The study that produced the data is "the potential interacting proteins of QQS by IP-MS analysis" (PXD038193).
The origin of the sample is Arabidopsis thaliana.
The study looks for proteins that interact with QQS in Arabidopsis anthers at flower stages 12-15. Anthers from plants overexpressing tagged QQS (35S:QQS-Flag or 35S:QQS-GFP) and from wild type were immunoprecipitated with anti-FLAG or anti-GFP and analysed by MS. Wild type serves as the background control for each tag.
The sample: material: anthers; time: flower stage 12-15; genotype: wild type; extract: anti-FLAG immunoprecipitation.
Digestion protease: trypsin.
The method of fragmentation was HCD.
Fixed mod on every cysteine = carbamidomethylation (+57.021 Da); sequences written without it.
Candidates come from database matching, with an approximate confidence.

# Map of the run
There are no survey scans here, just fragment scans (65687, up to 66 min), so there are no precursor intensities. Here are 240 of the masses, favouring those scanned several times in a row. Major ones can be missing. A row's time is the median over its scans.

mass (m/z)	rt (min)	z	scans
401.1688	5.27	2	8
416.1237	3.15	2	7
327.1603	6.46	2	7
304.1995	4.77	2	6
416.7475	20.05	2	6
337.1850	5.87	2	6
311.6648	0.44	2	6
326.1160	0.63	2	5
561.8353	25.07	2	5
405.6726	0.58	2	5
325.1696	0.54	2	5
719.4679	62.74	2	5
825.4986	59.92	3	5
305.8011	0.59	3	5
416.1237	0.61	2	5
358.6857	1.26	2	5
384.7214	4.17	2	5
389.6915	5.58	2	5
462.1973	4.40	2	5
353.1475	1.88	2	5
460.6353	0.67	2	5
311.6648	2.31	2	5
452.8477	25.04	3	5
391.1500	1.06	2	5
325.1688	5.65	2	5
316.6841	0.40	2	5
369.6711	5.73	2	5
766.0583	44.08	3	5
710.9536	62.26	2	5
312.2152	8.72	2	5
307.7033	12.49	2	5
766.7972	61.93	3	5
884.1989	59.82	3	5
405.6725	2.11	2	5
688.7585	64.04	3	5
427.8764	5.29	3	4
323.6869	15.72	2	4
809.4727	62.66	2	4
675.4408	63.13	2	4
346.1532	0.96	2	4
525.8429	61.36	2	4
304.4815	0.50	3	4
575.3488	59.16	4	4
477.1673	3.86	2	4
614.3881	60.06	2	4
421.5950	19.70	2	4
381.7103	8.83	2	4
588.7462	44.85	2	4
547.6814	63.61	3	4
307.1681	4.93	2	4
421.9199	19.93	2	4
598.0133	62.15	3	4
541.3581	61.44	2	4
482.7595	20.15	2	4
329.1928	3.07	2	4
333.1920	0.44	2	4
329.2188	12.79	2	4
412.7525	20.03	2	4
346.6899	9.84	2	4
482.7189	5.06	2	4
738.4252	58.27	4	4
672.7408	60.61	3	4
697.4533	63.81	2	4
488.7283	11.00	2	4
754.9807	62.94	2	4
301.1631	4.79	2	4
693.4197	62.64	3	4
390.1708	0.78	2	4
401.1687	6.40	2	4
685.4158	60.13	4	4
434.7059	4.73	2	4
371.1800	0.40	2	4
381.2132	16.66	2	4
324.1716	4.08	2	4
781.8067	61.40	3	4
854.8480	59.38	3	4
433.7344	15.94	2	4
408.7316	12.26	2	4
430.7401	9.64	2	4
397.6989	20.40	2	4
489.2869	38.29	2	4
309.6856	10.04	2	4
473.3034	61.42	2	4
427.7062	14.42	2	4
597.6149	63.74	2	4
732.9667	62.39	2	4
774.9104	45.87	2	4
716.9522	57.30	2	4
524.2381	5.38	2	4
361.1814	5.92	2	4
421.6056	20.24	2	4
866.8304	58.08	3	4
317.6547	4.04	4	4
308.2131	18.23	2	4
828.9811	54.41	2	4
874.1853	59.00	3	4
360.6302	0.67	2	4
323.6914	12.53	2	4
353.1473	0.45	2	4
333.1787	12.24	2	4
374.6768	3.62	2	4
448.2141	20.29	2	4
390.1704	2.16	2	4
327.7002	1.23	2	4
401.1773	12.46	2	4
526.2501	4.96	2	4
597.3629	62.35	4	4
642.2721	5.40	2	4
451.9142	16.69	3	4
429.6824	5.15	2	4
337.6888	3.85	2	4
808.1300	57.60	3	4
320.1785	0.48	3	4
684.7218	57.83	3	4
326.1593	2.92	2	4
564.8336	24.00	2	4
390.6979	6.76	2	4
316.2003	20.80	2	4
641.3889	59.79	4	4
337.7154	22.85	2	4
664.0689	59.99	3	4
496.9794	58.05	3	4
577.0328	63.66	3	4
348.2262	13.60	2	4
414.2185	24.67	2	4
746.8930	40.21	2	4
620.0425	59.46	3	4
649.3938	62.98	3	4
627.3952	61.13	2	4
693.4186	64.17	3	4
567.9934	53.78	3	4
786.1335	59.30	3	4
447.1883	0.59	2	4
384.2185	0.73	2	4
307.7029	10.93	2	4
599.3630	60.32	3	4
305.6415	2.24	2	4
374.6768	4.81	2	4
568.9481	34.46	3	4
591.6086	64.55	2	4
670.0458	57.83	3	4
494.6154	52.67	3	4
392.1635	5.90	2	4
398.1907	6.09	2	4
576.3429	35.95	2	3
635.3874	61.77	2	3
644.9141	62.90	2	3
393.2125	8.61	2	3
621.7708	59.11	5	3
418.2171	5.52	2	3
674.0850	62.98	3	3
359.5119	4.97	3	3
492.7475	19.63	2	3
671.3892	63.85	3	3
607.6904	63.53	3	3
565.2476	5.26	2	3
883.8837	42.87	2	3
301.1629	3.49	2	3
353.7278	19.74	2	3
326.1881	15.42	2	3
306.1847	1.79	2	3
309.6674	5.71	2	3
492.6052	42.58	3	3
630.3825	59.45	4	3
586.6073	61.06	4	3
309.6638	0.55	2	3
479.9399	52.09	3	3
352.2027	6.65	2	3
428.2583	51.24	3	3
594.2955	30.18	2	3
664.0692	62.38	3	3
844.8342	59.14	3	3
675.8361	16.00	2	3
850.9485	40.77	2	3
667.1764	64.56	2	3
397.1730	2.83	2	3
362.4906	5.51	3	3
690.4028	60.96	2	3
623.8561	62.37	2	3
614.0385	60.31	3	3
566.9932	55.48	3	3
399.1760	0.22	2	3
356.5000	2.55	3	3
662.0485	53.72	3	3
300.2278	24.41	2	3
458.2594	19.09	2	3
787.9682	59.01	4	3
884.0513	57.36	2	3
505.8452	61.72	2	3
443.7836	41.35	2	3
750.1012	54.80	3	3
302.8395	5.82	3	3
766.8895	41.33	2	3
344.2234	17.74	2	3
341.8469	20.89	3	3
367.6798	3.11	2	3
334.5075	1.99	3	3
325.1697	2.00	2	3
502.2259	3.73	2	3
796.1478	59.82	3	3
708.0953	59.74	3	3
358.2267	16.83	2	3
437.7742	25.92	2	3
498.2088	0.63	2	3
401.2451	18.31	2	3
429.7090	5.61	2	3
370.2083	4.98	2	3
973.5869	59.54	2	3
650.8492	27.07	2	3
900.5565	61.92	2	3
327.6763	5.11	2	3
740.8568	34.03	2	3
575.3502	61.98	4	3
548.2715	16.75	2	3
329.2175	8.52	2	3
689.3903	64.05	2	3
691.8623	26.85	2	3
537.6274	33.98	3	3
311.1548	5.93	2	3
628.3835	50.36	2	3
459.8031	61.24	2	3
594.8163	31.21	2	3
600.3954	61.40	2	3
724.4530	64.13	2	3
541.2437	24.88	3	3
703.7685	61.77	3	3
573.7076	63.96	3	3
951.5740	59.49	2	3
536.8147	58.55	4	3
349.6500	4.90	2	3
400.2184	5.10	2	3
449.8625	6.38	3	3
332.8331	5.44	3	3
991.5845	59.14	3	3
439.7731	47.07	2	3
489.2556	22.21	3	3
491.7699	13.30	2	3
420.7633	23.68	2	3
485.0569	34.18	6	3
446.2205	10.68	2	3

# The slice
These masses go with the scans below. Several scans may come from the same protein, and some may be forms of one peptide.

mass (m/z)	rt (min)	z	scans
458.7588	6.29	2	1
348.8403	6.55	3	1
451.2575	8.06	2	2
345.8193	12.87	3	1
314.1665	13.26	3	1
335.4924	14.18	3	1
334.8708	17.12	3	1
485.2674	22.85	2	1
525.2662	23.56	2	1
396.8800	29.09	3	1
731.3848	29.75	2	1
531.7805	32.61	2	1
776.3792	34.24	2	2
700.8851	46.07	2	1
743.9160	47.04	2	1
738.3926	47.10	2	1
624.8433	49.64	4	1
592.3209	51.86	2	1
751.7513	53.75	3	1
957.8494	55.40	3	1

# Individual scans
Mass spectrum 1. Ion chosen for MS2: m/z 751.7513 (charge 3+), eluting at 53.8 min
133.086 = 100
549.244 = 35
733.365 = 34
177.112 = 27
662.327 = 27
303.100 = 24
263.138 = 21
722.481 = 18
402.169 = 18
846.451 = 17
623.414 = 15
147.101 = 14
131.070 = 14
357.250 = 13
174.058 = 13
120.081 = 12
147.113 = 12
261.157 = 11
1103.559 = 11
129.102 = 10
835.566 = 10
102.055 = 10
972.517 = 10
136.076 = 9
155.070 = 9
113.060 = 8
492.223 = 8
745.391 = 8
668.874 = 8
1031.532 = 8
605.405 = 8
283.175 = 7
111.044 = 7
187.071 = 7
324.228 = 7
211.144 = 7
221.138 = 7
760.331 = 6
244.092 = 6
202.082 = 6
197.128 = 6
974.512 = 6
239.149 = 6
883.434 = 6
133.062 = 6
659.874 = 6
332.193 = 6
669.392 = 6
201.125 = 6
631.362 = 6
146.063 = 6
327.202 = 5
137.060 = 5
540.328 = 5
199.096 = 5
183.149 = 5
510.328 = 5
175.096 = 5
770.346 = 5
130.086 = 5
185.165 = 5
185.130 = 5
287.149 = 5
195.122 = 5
Fragment matches: y1 +K (147.113); y2 +N (261.157); y3 +A (332.193); y4 +C (492.223); y5 +G (549.244); y6 +I (662.327); y7 +A (733.365); y8 +L (846.451); y10 +GA (974.512); y11 +G (1031.532); y21(2+) (972.517); b2 +VP (197.128); b5 +ILS (510.328); b6 +I (623.414); b7 +V (722.481); b8 +I (835.566); y1-18 (129.102); y1-17 (130.086); b6-18 (605.405); int. GGS (202.082); int. GEG (244.092); int. PIL (324.228); immonium E (102.055)
Leading candidate: VPILSIVIGEGGSGGALAIGCANK
Confidence: near certain, 99%
Close rivals: none in contention
Source protein: Acetyl-coenzyme A carboxylase carboxyl transferase subunit alpha, chloroplastic (CAC3, Q9LD43)

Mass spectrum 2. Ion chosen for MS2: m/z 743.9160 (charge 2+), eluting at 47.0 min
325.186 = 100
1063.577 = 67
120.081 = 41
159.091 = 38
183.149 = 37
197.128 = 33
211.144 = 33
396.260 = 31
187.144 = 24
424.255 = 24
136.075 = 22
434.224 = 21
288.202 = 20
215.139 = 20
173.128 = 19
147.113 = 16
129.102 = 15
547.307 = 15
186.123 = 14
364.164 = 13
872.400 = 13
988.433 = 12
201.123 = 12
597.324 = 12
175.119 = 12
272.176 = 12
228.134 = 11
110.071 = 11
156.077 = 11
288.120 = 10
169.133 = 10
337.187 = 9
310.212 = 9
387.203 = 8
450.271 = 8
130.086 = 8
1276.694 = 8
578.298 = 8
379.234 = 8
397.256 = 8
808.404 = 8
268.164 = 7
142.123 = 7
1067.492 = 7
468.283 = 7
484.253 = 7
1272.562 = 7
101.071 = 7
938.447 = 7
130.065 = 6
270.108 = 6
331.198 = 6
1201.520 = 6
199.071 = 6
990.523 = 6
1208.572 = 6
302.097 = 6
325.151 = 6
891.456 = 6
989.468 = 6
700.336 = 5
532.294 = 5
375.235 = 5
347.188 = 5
Fragment matches: y1 +K (147.113); y10 (1063.577); y10(2+) (532.294); y12 +NV (1276.694); b2 +PL (211.144); b3 +N (325.186); b4 +V (424.255); y1-18 (129.102); y1-17 (130.086); a2 (183.149); a4 (396.260); immonium F (120.081)
Leading candidate: PLNVPTSGNFLSIK
Confidence: toss-up, 55%
Close rivals: none of these, toss-up, 45%
Source protein: Proline-tRNA ligase (DUF1680) (At5g12950, Q9LXU4), if the peptide is right

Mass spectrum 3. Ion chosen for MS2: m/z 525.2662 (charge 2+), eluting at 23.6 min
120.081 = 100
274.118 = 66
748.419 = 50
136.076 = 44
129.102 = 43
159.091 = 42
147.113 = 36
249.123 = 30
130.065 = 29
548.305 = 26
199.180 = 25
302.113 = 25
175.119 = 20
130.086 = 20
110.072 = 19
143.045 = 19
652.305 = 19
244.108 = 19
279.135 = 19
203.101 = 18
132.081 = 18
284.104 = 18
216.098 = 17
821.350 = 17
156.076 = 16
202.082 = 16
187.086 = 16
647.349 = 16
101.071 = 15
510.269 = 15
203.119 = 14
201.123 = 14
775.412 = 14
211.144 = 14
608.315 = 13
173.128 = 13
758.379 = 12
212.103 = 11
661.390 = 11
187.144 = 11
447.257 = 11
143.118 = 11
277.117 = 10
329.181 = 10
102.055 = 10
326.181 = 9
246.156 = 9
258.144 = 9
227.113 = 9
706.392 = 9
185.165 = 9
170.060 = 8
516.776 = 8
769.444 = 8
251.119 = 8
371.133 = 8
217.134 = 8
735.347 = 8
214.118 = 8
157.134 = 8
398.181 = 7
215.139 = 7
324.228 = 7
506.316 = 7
Fragment matches: y1 +K (147.113); y4 +TQA (447.257); y5 +T (548.305); y6 +I (661.390); y7 +S (748.419); b2 +DW (302.113); y1-18 (129.102); y1-17 (130.086); y2-17 (201.123); y3-17 (329.181); b2-18 (284.104); b3-18 (371.133); a2 (274.118); immonium Q (101.071); immonium W (159.091)
Leading candidate: DWSITTQAK
Confidence: near certain, 99%
Close rivals: none in contention
Source protein: Proline-tRNA ligase (DUF1680) (At5g12950, Q9LXU4)

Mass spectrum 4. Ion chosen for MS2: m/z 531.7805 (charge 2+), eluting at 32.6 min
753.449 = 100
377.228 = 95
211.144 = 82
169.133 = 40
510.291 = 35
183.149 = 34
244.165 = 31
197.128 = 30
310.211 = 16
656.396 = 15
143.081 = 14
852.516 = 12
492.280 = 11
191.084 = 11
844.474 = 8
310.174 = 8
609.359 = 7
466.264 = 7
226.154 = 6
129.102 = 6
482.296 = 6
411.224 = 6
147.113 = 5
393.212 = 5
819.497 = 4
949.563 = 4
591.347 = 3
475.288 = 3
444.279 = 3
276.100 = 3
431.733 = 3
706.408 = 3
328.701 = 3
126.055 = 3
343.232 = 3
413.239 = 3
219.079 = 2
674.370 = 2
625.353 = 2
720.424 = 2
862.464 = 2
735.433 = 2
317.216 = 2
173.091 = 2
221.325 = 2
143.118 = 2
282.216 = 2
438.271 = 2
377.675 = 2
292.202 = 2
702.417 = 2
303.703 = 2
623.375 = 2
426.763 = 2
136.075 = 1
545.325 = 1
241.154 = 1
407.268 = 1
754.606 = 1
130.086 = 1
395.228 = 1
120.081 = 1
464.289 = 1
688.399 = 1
Fragment matches: y1 +K (147.113); y3 +AV (317.216); y5 +LD (545.325); y6 +E (674.370); y8 +GL (844.474); b2 +SM (219.079); b3 +G (276.100); y1-18 (129.102); y1-17 (130.086); a2 (191.084)
Leading candidate: SMGLELDAVK
Confidence: likely, 75%
Close rivals: none of these, long shot, 25%
Source protein: Acetyl-coenzyme A carboxylase carboxyl transferase subunit alpha, chloroplastic (CAC3, Q9LD43), if the peptide is right

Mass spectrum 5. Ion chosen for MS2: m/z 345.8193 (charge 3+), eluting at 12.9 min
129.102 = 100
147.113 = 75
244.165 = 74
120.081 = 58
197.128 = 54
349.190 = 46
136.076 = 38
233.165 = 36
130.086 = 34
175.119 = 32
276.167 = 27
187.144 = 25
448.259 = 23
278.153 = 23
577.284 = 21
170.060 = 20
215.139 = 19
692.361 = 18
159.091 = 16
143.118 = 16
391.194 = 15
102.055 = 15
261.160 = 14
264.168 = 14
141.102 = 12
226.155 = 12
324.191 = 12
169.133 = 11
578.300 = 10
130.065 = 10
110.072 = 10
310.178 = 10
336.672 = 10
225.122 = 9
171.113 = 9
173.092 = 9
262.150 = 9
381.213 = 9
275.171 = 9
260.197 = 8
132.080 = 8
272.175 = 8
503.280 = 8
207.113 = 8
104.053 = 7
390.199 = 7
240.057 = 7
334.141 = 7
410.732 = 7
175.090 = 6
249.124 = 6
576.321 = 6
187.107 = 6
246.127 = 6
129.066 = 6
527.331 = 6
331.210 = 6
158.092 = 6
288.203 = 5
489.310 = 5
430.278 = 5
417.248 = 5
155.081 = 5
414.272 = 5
Fragment matches: no ion series assigned
Leading candidate: no reliable match

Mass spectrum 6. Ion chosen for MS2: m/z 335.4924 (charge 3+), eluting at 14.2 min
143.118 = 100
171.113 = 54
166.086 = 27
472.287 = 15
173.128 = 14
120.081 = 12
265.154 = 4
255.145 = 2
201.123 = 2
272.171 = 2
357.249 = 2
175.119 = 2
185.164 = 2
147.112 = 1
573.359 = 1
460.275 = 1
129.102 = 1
Fragment matches: y1 +R (175.119); immonium F (120.081)
Leading candidate: FMELHGDR
Confidence: toss-up, 60%
Close rivals: none of these, toss-up, 40%
Source protein: Acetyl-coenzyme A carboxylase carboxyl transferase subunit alpha, chloroplastic (CAC3, Q9LD43), if the peptide is right

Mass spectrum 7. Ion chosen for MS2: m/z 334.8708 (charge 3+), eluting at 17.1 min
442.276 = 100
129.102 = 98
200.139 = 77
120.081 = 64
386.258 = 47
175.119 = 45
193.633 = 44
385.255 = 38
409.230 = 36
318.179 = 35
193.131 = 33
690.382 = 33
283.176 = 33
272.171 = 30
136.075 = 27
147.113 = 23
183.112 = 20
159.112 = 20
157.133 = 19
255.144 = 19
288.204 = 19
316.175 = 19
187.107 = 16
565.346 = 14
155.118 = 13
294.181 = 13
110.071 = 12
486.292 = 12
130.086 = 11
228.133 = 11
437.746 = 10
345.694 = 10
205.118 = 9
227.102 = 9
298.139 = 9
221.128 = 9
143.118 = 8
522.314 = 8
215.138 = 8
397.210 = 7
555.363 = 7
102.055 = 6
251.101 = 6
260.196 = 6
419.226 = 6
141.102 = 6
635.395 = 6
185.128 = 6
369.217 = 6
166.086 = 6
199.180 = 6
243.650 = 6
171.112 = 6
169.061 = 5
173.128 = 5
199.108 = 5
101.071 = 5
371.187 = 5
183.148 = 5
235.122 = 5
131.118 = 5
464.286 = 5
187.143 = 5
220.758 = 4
Fragment matches: y1 +K (147.113); y2 +F (294.181); y4 +AV (464.286); y6 +PE (690.382); y6(2+) (345.694); b2 +LA (185.128); y1-18 (129.102); y1-17 (130.086); a2 (157.133); immonium E (102.055); immonium F (120.081)
Leading candidate: LAKPEAVFK
Confidence: near certain, 99%
Close rivals: none in contention
Source protein: hypothetical protein (AT9943_LOCUS17247, A0A7G2F2D5)

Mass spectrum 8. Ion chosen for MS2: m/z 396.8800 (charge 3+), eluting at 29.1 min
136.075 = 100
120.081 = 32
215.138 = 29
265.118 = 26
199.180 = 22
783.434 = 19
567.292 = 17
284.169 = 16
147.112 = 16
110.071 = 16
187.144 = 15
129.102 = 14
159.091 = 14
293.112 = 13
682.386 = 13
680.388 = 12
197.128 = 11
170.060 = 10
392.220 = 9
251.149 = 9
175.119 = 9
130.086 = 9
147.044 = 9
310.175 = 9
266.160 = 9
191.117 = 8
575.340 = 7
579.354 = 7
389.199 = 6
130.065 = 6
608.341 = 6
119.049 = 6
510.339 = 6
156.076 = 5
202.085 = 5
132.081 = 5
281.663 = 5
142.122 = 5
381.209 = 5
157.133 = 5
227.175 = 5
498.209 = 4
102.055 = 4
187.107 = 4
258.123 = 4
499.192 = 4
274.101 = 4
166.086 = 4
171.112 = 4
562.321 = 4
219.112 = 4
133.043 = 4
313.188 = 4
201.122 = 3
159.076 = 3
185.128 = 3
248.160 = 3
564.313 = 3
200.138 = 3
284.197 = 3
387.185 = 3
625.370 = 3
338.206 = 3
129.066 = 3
Fragment matches: y1 +K (147.112); y2 +H (284.169); y4 +LL (510.339); y5 +D (625.370); y5(2+) (313.188); y6 +G (682.386); y7 +T (783.434); y7(2+) (392.220); b2 +YE (293.112); y1-18 (129.102); y1-17 (130.086); y2-18 (266.160); y5-17 (608.341); a2 (265.118); int. TG (159.076); int. IT-28 (187.144); int. IT-18 (197.128); int. LL-28 (199.180); int. IT (215.138); int. LL (227.175); int. LH (251.149); int. TGD (274.101); int. ITGD (387.185); immonium E (102.055); immonium H (110.071); immonium Y (136.075)
Leading candidate: YEITGDLLHK
Confidence: near certain, 99%
Close rivals: none in contention
Source protein: Proline-tRNA ligase (DUF1680) (At5g12950, Q9LXU4)

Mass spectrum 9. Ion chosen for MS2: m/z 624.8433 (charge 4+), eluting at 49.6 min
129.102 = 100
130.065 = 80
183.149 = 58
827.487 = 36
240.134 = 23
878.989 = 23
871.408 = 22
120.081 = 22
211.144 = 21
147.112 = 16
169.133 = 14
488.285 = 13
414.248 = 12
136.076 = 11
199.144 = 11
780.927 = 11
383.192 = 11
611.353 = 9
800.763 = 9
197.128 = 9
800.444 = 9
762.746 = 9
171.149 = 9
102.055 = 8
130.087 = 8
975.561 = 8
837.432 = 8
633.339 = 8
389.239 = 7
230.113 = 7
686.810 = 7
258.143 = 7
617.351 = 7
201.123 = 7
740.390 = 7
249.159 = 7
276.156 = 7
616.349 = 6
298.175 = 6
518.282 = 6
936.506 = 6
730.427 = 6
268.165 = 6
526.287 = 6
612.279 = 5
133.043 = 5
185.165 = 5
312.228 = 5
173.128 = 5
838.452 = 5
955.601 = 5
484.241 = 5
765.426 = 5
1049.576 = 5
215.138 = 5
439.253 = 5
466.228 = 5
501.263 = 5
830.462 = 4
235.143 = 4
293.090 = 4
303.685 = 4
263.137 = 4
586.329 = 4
Fragment matches: y1 +K (147.112); y2 +E (276.156); y3 +L (389.239); y4 +E (518.282); y5 +V (617.351); y6 +L (730.427); y7 +P (827.487); y7(2+) (414.248); y10(2+) +FEK (616.349); y13(2+) +TLD (780.927); y14(2+) +V (830.462); y15(2+) +P (878.989); y15(3+) (586.329); y20(3+) (762.746); y21(3+) +L (800.444); b2 +PL (211.144); b3 +G (268.165); b4 +D (383.192); b5 +T (484.241); b7 +QK (740.390); b9 +PV (936.506); b12(2+) +TLD (633.339); y1-18 (129.102); y1-17 (130.087); y2-18 (258.143); b5-18 (466.228); a2 (183.149); int. PV-28 (169.133); int. VT-28 (173.128); int. PV (197.128); int. VT (201.123); int. TL (215.138); int. TQ (230.113); int. PVT (298.175); int. PLVE (439.253); int. PVTLD (526.287); immonium E (102.055); immonium F (120.081)
Leading candidate: PLGDTQKPVTLDFEKPLVELEK
Confidence: near certain, 99%
Close rivals: none in contention
Source protein: Acetyl-coenzyme A carboxylase carboxyl transferase subunit alpha, chloroplastic (CAC3, Q9LD43)

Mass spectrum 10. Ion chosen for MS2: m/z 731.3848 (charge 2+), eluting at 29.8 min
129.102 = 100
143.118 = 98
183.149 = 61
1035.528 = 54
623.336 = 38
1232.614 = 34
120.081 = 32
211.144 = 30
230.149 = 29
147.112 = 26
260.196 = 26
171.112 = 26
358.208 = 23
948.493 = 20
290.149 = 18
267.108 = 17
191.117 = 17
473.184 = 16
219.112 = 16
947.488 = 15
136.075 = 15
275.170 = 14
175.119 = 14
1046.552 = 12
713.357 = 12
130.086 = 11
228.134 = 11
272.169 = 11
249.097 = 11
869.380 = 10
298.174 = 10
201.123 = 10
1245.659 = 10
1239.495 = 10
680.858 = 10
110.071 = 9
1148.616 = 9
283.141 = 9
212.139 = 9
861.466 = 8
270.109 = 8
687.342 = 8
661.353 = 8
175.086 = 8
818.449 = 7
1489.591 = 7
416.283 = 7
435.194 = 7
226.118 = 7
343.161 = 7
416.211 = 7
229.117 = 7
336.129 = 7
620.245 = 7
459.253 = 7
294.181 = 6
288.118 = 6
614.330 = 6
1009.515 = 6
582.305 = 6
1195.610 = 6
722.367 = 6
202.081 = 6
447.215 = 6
Fragment matches: y1 +K (147.112); y2 +L (260.196); y4 +GV (416.283); y8 (818.449); y9 +E (947.488); y10 +V (1046.552); y12 +GE (1232.614); y13(2+) +K (680.858); b2 +TK (230.149); b4 +GE (416.211); y1-18 (129.102); y1-17 (130.086); b2-18 (212.139)
Leading candidate: TKGEVEAEMAGVLK
Confidence: near certain, 99%
Close rivals: none in contention
Source protein: Acetyl-coenzyme A carboxylase carboxyl transferase subunit alpha, chloroplastic (CAC3, Q9LD43)

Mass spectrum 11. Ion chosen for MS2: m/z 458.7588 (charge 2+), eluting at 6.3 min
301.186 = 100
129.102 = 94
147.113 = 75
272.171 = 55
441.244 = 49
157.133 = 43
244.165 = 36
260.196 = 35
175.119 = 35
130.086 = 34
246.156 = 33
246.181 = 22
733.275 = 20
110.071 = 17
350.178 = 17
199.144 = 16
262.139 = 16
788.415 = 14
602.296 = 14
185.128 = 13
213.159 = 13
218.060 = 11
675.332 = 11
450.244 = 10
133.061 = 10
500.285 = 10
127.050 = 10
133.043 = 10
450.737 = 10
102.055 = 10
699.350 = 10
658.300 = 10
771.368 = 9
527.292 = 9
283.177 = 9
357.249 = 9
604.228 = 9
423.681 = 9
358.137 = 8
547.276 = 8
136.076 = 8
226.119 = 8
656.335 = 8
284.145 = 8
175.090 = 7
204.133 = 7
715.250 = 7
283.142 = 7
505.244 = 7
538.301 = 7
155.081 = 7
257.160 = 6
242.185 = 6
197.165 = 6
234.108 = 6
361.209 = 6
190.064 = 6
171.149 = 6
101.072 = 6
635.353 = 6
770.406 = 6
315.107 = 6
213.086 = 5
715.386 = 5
Fragment matches: y1 +K (147.113); y2 +D (262.139); y3 +V (361.209); y5 +GE (547.276); y6 +Q (675.332); y7 +L (788.415); b2 +KL (242.185); b7 (770.406); y1-18 (129.102); y1-17 (130.086); y6-17 (658.300); b5-18 (538.301); parent-17(2+) (450.244); immonium Q (101.072); immonium E (102.055)
Leading candidate: KLQGEVDK
Confidence: near certain, 99%
Close rivals: none in contention
Source protein: Acetyl-coenzyme A carboxylase carboxyl transferase subunit alpha, chloroplastic (CAC3, Q9LD43)

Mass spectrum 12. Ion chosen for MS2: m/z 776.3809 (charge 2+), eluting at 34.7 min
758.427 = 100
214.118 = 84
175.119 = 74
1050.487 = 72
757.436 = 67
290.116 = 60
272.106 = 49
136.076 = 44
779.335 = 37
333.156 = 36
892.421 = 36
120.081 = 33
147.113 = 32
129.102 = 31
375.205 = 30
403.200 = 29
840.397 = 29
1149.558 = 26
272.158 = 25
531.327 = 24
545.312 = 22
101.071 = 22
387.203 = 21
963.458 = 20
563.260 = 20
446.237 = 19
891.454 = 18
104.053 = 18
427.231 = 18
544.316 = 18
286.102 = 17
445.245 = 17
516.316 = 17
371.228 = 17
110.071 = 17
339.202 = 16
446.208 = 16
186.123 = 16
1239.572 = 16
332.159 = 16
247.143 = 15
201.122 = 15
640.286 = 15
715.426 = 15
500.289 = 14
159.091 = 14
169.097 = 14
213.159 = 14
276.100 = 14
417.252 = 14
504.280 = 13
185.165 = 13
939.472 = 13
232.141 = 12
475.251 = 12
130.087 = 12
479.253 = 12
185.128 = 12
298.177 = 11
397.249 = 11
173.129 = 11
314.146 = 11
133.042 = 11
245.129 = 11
Fragment matches: y1 +K (147.113); y4 +CQQ (563.260); y6 +SE (779.335); y7 +L (892.421); y8 +A (963.458); y9 +S (1050.487); y10 +V (1149.558); b3 +MSA (290.116); b4 +L (403.200); y1-18 (129.102); y1-17 (130.087); b3-18 (272.106); a4 (375.205); int. SAL (272.158); int. SALV (371.228); immonium Q (101.071); immonium M (104.053); immonium C(cam) (133.042)
Leading candidate: MSALVSALSECQQK
Confidence: near certain, 99%
Close rivals: none in contention
Source protein: Proline-tRNA ligase (DUF1680) (At5g12950, Q9LXU4)

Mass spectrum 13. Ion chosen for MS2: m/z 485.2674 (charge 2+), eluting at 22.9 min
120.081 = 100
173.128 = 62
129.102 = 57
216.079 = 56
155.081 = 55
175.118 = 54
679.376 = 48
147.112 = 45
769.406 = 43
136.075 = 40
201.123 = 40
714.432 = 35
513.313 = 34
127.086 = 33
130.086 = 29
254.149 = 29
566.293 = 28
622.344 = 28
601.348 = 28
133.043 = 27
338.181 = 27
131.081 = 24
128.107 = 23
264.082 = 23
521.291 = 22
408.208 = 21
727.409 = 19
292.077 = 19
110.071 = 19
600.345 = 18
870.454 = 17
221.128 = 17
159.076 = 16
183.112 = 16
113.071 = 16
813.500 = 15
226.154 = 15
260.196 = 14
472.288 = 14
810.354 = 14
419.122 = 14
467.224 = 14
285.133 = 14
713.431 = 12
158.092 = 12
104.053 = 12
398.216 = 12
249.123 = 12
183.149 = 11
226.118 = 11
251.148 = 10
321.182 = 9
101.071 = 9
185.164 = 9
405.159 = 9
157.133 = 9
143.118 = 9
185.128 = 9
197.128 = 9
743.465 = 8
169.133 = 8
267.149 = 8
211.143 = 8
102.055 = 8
Fragment matches: y1 +K (147.112); y4 +SSS (408.208); y5 +L (521.291); y6 +T (622.344); y7 +F (769.406); y8 +T (870.454); b2 +VT (201.123); y1-18 (129.102); y1-17 (130.086); b2-18 (183.112); a2 (173.128); immonium F (120.081)
Leading candidate: VTFTLSSSK
Confidence: near certain, 99%
Close rivals: none in contention
Source protein: Proline-tRNA ligase (DUF1680) (At5g12950, Q9LXU4)
Likely interfering peptide: GPVIQSPIR (2+, m/z 483.79): b2 (155.081); y1 (175.118); b3 (254.149); y4 (472.288); y5 (600.345); b7 (679.376); y6 (713.431)

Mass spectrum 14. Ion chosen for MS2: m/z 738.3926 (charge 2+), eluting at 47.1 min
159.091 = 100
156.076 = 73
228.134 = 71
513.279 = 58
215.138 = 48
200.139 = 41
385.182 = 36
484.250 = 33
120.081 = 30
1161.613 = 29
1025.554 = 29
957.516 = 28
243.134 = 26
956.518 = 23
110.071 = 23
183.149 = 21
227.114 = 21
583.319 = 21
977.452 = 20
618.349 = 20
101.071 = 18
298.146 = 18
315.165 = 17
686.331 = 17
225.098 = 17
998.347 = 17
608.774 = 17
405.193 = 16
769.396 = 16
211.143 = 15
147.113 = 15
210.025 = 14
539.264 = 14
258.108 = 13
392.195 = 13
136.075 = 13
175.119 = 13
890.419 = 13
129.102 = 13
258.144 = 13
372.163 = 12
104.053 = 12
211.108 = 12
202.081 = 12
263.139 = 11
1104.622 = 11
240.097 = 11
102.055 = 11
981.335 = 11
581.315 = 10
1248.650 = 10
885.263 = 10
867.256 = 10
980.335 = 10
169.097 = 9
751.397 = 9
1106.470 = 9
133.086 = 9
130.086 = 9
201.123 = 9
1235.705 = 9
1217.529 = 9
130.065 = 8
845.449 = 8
Fragment matches: y1 +K (147.113); y6 (751.397); y10 (1161.613); y10(2+) (581.315); y11 +S (1248.650); b2 +NL (228.134); b3 +S (315.165); y1-18 (129.102); y1-17 (130.086); b2-17 (211.108); a2 (200.139); immonium Q (101.071); immonium E (102.055); immonium Y (136.075)
Leading candidate: NLSPAELYEQAIK
Confidence: toss-up, 60%
Close rivals: none of these, toss-up, 40%
Source protein: Phosphoenolpyruvate carboxykinase (ATP) 1 (PCK1, Q9T074) (or a close relative), if the peptide is right

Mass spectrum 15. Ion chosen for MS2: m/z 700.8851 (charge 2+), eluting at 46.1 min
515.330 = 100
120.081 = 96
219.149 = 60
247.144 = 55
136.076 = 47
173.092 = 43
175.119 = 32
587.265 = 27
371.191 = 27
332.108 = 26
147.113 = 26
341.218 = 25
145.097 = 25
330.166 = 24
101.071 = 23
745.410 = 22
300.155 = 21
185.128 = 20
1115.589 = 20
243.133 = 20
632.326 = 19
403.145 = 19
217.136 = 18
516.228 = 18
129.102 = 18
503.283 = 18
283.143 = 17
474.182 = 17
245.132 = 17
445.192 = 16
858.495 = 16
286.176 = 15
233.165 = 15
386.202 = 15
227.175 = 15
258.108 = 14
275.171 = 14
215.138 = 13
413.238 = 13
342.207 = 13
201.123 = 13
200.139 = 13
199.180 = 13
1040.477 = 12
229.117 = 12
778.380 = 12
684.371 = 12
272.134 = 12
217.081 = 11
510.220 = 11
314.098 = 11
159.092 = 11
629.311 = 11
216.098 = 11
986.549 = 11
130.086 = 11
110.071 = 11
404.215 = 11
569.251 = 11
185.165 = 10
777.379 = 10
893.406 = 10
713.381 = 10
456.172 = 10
Fragment matches: y1 +K (147.113); y2 +Q (275.171); y3 +E (404.215); y4 +V (503.283); y5 +E (632.326); y6 +L (745.410); y7 +L (858.495); y8 +Q (986.549); y9 +E (1115.589); b2 +TA (173.092); b3 +I (286.176); y1-18 (129.102); y1-17 (130.086); y3-18 (386.202); a2 (145.097); immonium Q (101.071)
Leading candidate: TAIEQLLEVEQK
Confidence: near certain, 99%
Close rivals: none in contention
Source protein: hypothetical protein (AT9943_LOCUS17247, A0A7G2F2D5)

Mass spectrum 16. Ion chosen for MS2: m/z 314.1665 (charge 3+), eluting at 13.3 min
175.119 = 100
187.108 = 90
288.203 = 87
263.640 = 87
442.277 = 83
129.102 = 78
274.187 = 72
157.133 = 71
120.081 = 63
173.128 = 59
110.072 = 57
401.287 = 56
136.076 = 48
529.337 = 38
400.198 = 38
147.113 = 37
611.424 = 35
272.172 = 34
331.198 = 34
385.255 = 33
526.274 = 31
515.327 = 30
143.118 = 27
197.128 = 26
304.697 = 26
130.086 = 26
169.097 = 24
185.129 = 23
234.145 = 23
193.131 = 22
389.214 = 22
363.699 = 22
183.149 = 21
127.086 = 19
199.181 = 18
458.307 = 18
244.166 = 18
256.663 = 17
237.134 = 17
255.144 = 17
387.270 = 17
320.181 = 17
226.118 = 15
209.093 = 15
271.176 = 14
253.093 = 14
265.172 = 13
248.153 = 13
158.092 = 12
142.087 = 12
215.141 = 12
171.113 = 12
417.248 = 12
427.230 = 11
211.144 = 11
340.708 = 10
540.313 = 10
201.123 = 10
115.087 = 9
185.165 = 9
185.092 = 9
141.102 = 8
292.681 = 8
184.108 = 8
Fragment matches: y1 +R (175.119); y2 +V (274.187); y3 +D (389.214); y4 +H (526.274); y4(2+) (263.640); y5(2+) +L (320.181); y6(2+) +S (363.699); y1-17 (158.092); a2 (187.108); immonium H (110.072)
Leading candidate: DVSLHDVR
Confidence: near certain, 99%
Close rivals: none in contention
Source protein: Proline-tRNA ligase (DUF1680) (At5g12950, Q9LXU4)

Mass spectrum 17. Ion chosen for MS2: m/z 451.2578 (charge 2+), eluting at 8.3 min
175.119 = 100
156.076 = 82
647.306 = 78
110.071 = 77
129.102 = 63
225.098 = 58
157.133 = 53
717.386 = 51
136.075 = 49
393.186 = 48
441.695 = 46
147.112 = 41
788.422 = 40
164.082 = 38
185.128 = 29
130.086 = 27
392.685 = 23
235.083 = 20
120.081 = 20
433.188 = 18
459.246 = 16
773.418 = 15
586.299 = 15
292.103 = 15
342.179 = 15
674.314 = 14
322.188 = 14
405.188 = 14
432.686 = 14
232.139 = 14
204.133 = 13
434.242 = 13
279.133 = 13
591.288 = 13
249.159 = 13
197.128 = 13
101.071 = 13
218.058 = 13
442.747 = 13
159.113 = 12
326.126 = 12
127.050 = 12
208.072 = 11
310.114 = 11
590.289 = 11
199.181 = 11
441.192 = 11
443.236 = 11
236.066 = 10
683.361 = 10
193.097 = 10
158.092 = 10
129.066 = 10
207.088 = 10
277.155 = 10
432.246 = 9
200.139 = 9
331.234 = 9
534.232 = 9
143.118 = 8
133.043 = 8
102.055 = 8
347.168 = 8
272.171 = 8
Fragment matches: y1 +K (147.112); y3 +AL (331.234); y7 (717.386); y8 +A (788.422); b2 +LA (185.128); y1-18 (129.102); y1-17 (130.086); a2 (157.133); parent-17(2+) (442.747); immonium Q (101.071)
Leading candidate: LAGNSQALK
Confidence: near certain, 98%
Close rivals: none in contention
Source protein: Proline-tRNA ligase (DUF1680) (At5g12950, Q9LXU4)

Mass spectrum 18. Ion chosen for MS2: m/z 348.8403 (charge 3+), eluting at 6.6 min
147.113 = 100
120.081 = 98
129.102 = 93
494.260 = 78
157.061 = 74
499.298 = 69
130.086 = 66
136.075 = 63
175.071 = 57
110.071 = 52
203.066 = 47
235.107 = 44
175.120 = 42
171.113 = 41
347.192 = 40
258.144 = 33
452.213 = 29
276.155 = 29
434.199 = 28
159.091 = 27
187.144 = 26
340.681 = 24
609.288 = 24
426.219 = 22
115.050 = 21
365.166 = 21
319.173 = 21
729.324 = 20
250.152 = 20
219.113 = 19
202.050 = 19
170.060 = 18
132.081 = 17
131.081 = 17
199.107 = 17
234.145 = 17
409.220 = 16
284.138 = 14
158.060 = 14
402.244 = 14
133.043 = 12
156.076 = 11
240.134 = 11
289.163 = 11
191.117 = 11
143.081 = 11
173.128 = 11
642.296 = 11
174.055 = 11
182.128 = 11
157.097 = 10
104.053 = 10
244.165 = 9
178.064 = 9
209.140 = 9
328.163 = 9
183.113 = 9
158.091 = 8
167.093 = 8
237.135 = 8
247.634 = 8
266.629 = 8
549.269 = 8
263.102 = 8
Fragment matches: y1 +R (175.120); y2 +N (289.163); y3 +H (426.219); y5 +TD (642.296); y6 +S (729.324); y6(2+) (365.166); y1-17 (158.091); immonium H (110.071)
Leading candidate: TTLSTDHNR
Confidence: very likely, 90%
Close rivals: none in contention
Source protein: Phosphoenolpyruvate carboxykinase (ATP) 1 (PCK1, Q9T074) (or a close relative)

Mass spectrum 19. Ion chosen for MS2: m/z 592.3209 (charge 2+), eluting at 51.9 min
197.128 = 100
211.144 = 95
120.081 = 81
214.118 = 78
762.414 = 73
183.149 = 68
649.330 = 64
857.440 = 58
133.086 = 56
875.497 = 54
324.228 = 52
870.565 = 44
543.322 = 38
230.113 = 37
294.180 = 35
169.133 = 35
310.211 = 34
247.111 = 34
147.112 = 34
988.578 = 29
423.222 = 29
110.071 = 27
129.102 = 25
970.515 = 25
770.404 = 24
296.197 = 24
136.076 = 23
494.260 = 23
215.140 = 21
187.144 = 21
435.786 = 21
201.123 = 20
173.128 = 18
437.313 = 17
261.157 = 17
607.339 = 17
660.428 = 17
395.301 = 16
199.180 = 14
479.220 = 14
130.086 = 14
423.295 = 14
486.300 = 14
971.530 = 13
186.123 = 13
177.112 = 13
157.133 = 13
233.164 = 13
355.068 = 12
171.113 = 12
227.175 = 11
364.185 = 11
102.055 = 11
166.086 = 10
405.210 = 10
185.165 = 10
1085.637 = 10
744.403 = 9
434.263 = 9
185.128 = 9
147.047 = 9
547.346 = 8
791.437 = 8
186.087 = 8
Fragment matches: y1 +K (147.112); y2 +F (294.180); y3 +E (423.222); y4 +A (494.260); y5 +L (607.339); y6 +Y (770.404); y7 +S (857.440); y8 +L (970.515); b3 +GGV (214.118); y1-18 (129.102); y1-17 (130.086); y3-18 (405.210); a3 (186.123); int. LSY (364.185); immonium E (102.055); immonium F (120.081); immonium Y (136.076)
Leading candidate: GGVLSYLAEFK
Confidence: near certain, 99%
Close rivals: none in contention
Source protein: Acetyl-coenzyme A carboxylase carboxyl transferase subunit alpha, chloroplastic (CAC3, Q9LD43)

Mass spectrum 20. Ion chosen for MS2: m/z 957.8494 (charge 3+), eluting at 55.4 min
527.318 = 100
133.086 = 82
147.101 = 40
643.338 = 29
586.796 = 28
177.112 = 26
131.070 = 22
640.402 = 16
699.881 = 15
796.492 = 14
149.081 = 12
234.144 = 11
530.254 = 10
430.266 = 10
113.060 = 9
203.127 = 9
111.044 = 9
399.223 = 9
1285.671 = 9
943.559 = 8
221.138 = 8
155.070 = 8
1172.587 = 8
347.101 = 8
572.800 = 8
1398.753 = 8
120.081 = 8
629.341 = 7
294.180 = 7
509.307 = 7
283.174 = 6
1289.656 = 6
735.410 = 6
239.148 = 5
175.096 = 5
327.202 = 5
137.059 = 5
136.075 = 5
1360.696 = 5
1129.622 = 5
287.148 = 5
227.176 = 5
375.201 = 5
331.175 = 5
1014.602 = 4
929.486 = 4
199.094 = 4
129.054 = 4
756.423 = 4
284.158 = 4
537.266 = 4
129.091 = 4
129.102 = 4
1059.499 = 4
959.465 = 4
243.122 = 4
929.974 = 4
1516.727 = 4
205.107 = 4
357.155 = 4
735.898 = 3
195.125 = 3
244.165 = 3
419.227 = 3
Fragment matches: y2 +SK (234.144); y4 +PV (430.266); y5 +P (527.318); y6 +L (640.402); y8 +GV (796.492); y9 +F (943.559); y10 +A (1014.602); y11 +D (1129.622); y12 +C (1289.656); y13 +A (1360.696); b10(2+) (537.266); b11 +V (1172.587); b11(2+) (586.796); b12 +I (1285.671); b12(2+) (643.338); b13 +L (1398.753); b13(2+) (699.881); b14(2+) +L (756.423); y1-18 (129.102); y5-18 (509.307); int. IL (227.176); int. PVS (284.158); int. PPV (294.180); int. NVI (327.202); int. ACD (347.101); int. AFGV (375.201); immonium F (120.081)
Leading candidate: IPCVGPHPTNVILLACDAFGVLPPVSK
Confidence: near certain, 99%
Close rivals: none in contention
Source protein: Phosphoenolpyruvate carboxykinase (ATP) 1 (PCK1, Q9T074)

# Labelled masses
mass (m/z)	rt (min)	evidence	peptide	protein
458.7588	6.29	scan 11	KLQGEVDK	CAC3
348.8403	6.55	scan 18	TTLSTDHNR	PCK1 (or a close relative)
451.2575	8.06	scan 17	LAGNSQALK	Proline-tRNA ligase (DUF1680) (Q9LXU4)
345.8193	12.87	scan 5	unassigned	-
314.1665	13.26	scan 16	DVSLHDVR	Proline-tRNA ligase (DUF1680) (Q9LXU4)
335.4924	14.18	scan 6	FMELHGDR (uncertain)	CAC3, if the peptide is right
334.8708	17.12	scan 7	LAKPEAVFK	hypothetical protein (A0A7G2F2D5)
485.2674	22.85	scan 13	VTFTLSSSK	Proline-tRNA ligase (DUF1680) (Q9LXU4)
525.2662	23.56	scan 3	DWSITTQAK	Proline-tRNA ligase (DUF1680) (Q9LXU4)
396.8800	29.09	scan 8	YEITGDLLHK	Proline-tRNA ligase (DUF1680) (Q9LXU4)
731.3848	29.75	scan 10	TKGEVEAEMAGVLK	CAC3
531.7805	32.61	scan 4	SMGLELDAVK (uncertain)	CAC3, if the peptide is right
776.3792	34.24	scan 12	MSALVSALSECQQK	Proline-tRNA ligase (DUF1680) (Q9LXU4)
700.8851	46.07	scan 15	TAIEQLLEVEQK	hypothetical protein (A0A7G2F2D5)
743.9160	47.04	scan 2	PLNVPTSGNFLSIK (uncertain)	Proline-tRNA ligase (DUF1680) (Q9LXU4), if the peptide is right
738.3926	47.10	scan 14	NLSPAELYEQAIK (uncertain)	PCK1 (or a close relative), if the peptide is right
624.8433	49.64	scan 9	PLGDTQKPVTLDFEKPLVELEK	CAC3
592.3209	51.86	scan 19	GGVLSYLAEFK	CAC3
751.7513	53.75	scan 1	VPILSIVIGEGGSGGALAIGCANK	CAC3
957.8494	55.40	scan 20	IPCVGPHPTNVILLACDAFGVLPPVSK	PCK1

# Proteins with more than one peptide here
- Scans 1, 9, 10, 11 and 19: 5 peptides of Acetyl-coenzyme A carboxylase carboxyl transferase subunit alpha, chloroplastic (CAC3, Q9LD43). These scans cover residues 77-109, 282-305, 434-441 and 608-621 of its 769 residues. Scans 4 and 6 may belong here too.
- Scans 3, 8, 12, 13, 16 and 17: 6 peptides of Proline-tRNA ligase (DUF1680) (At5g12950, Q9LXU4). These scans cover residues 106-113, 194-207, 250-258, 352-361, 541-549 and 641-649 of its 861 residues. Scan 2 may belong here too.
- Scans 7 and 15: 2 peptides of hypothetical protein (AT9943_LOCUS17247, A0A7G2F2D5). These scans cover residues 503-511 and 735-746 of its 814 residues.
- Scans 18 and 20: 2 peptides of Phosphoenolpyruvate carboxykinase (ATP) 1 (PCK1, Q9T074). These scans cover residues 376-384 and 468-494 of its 671 residues. 1 of the peptides could also come from a close relative. Scan 14 may belong here too.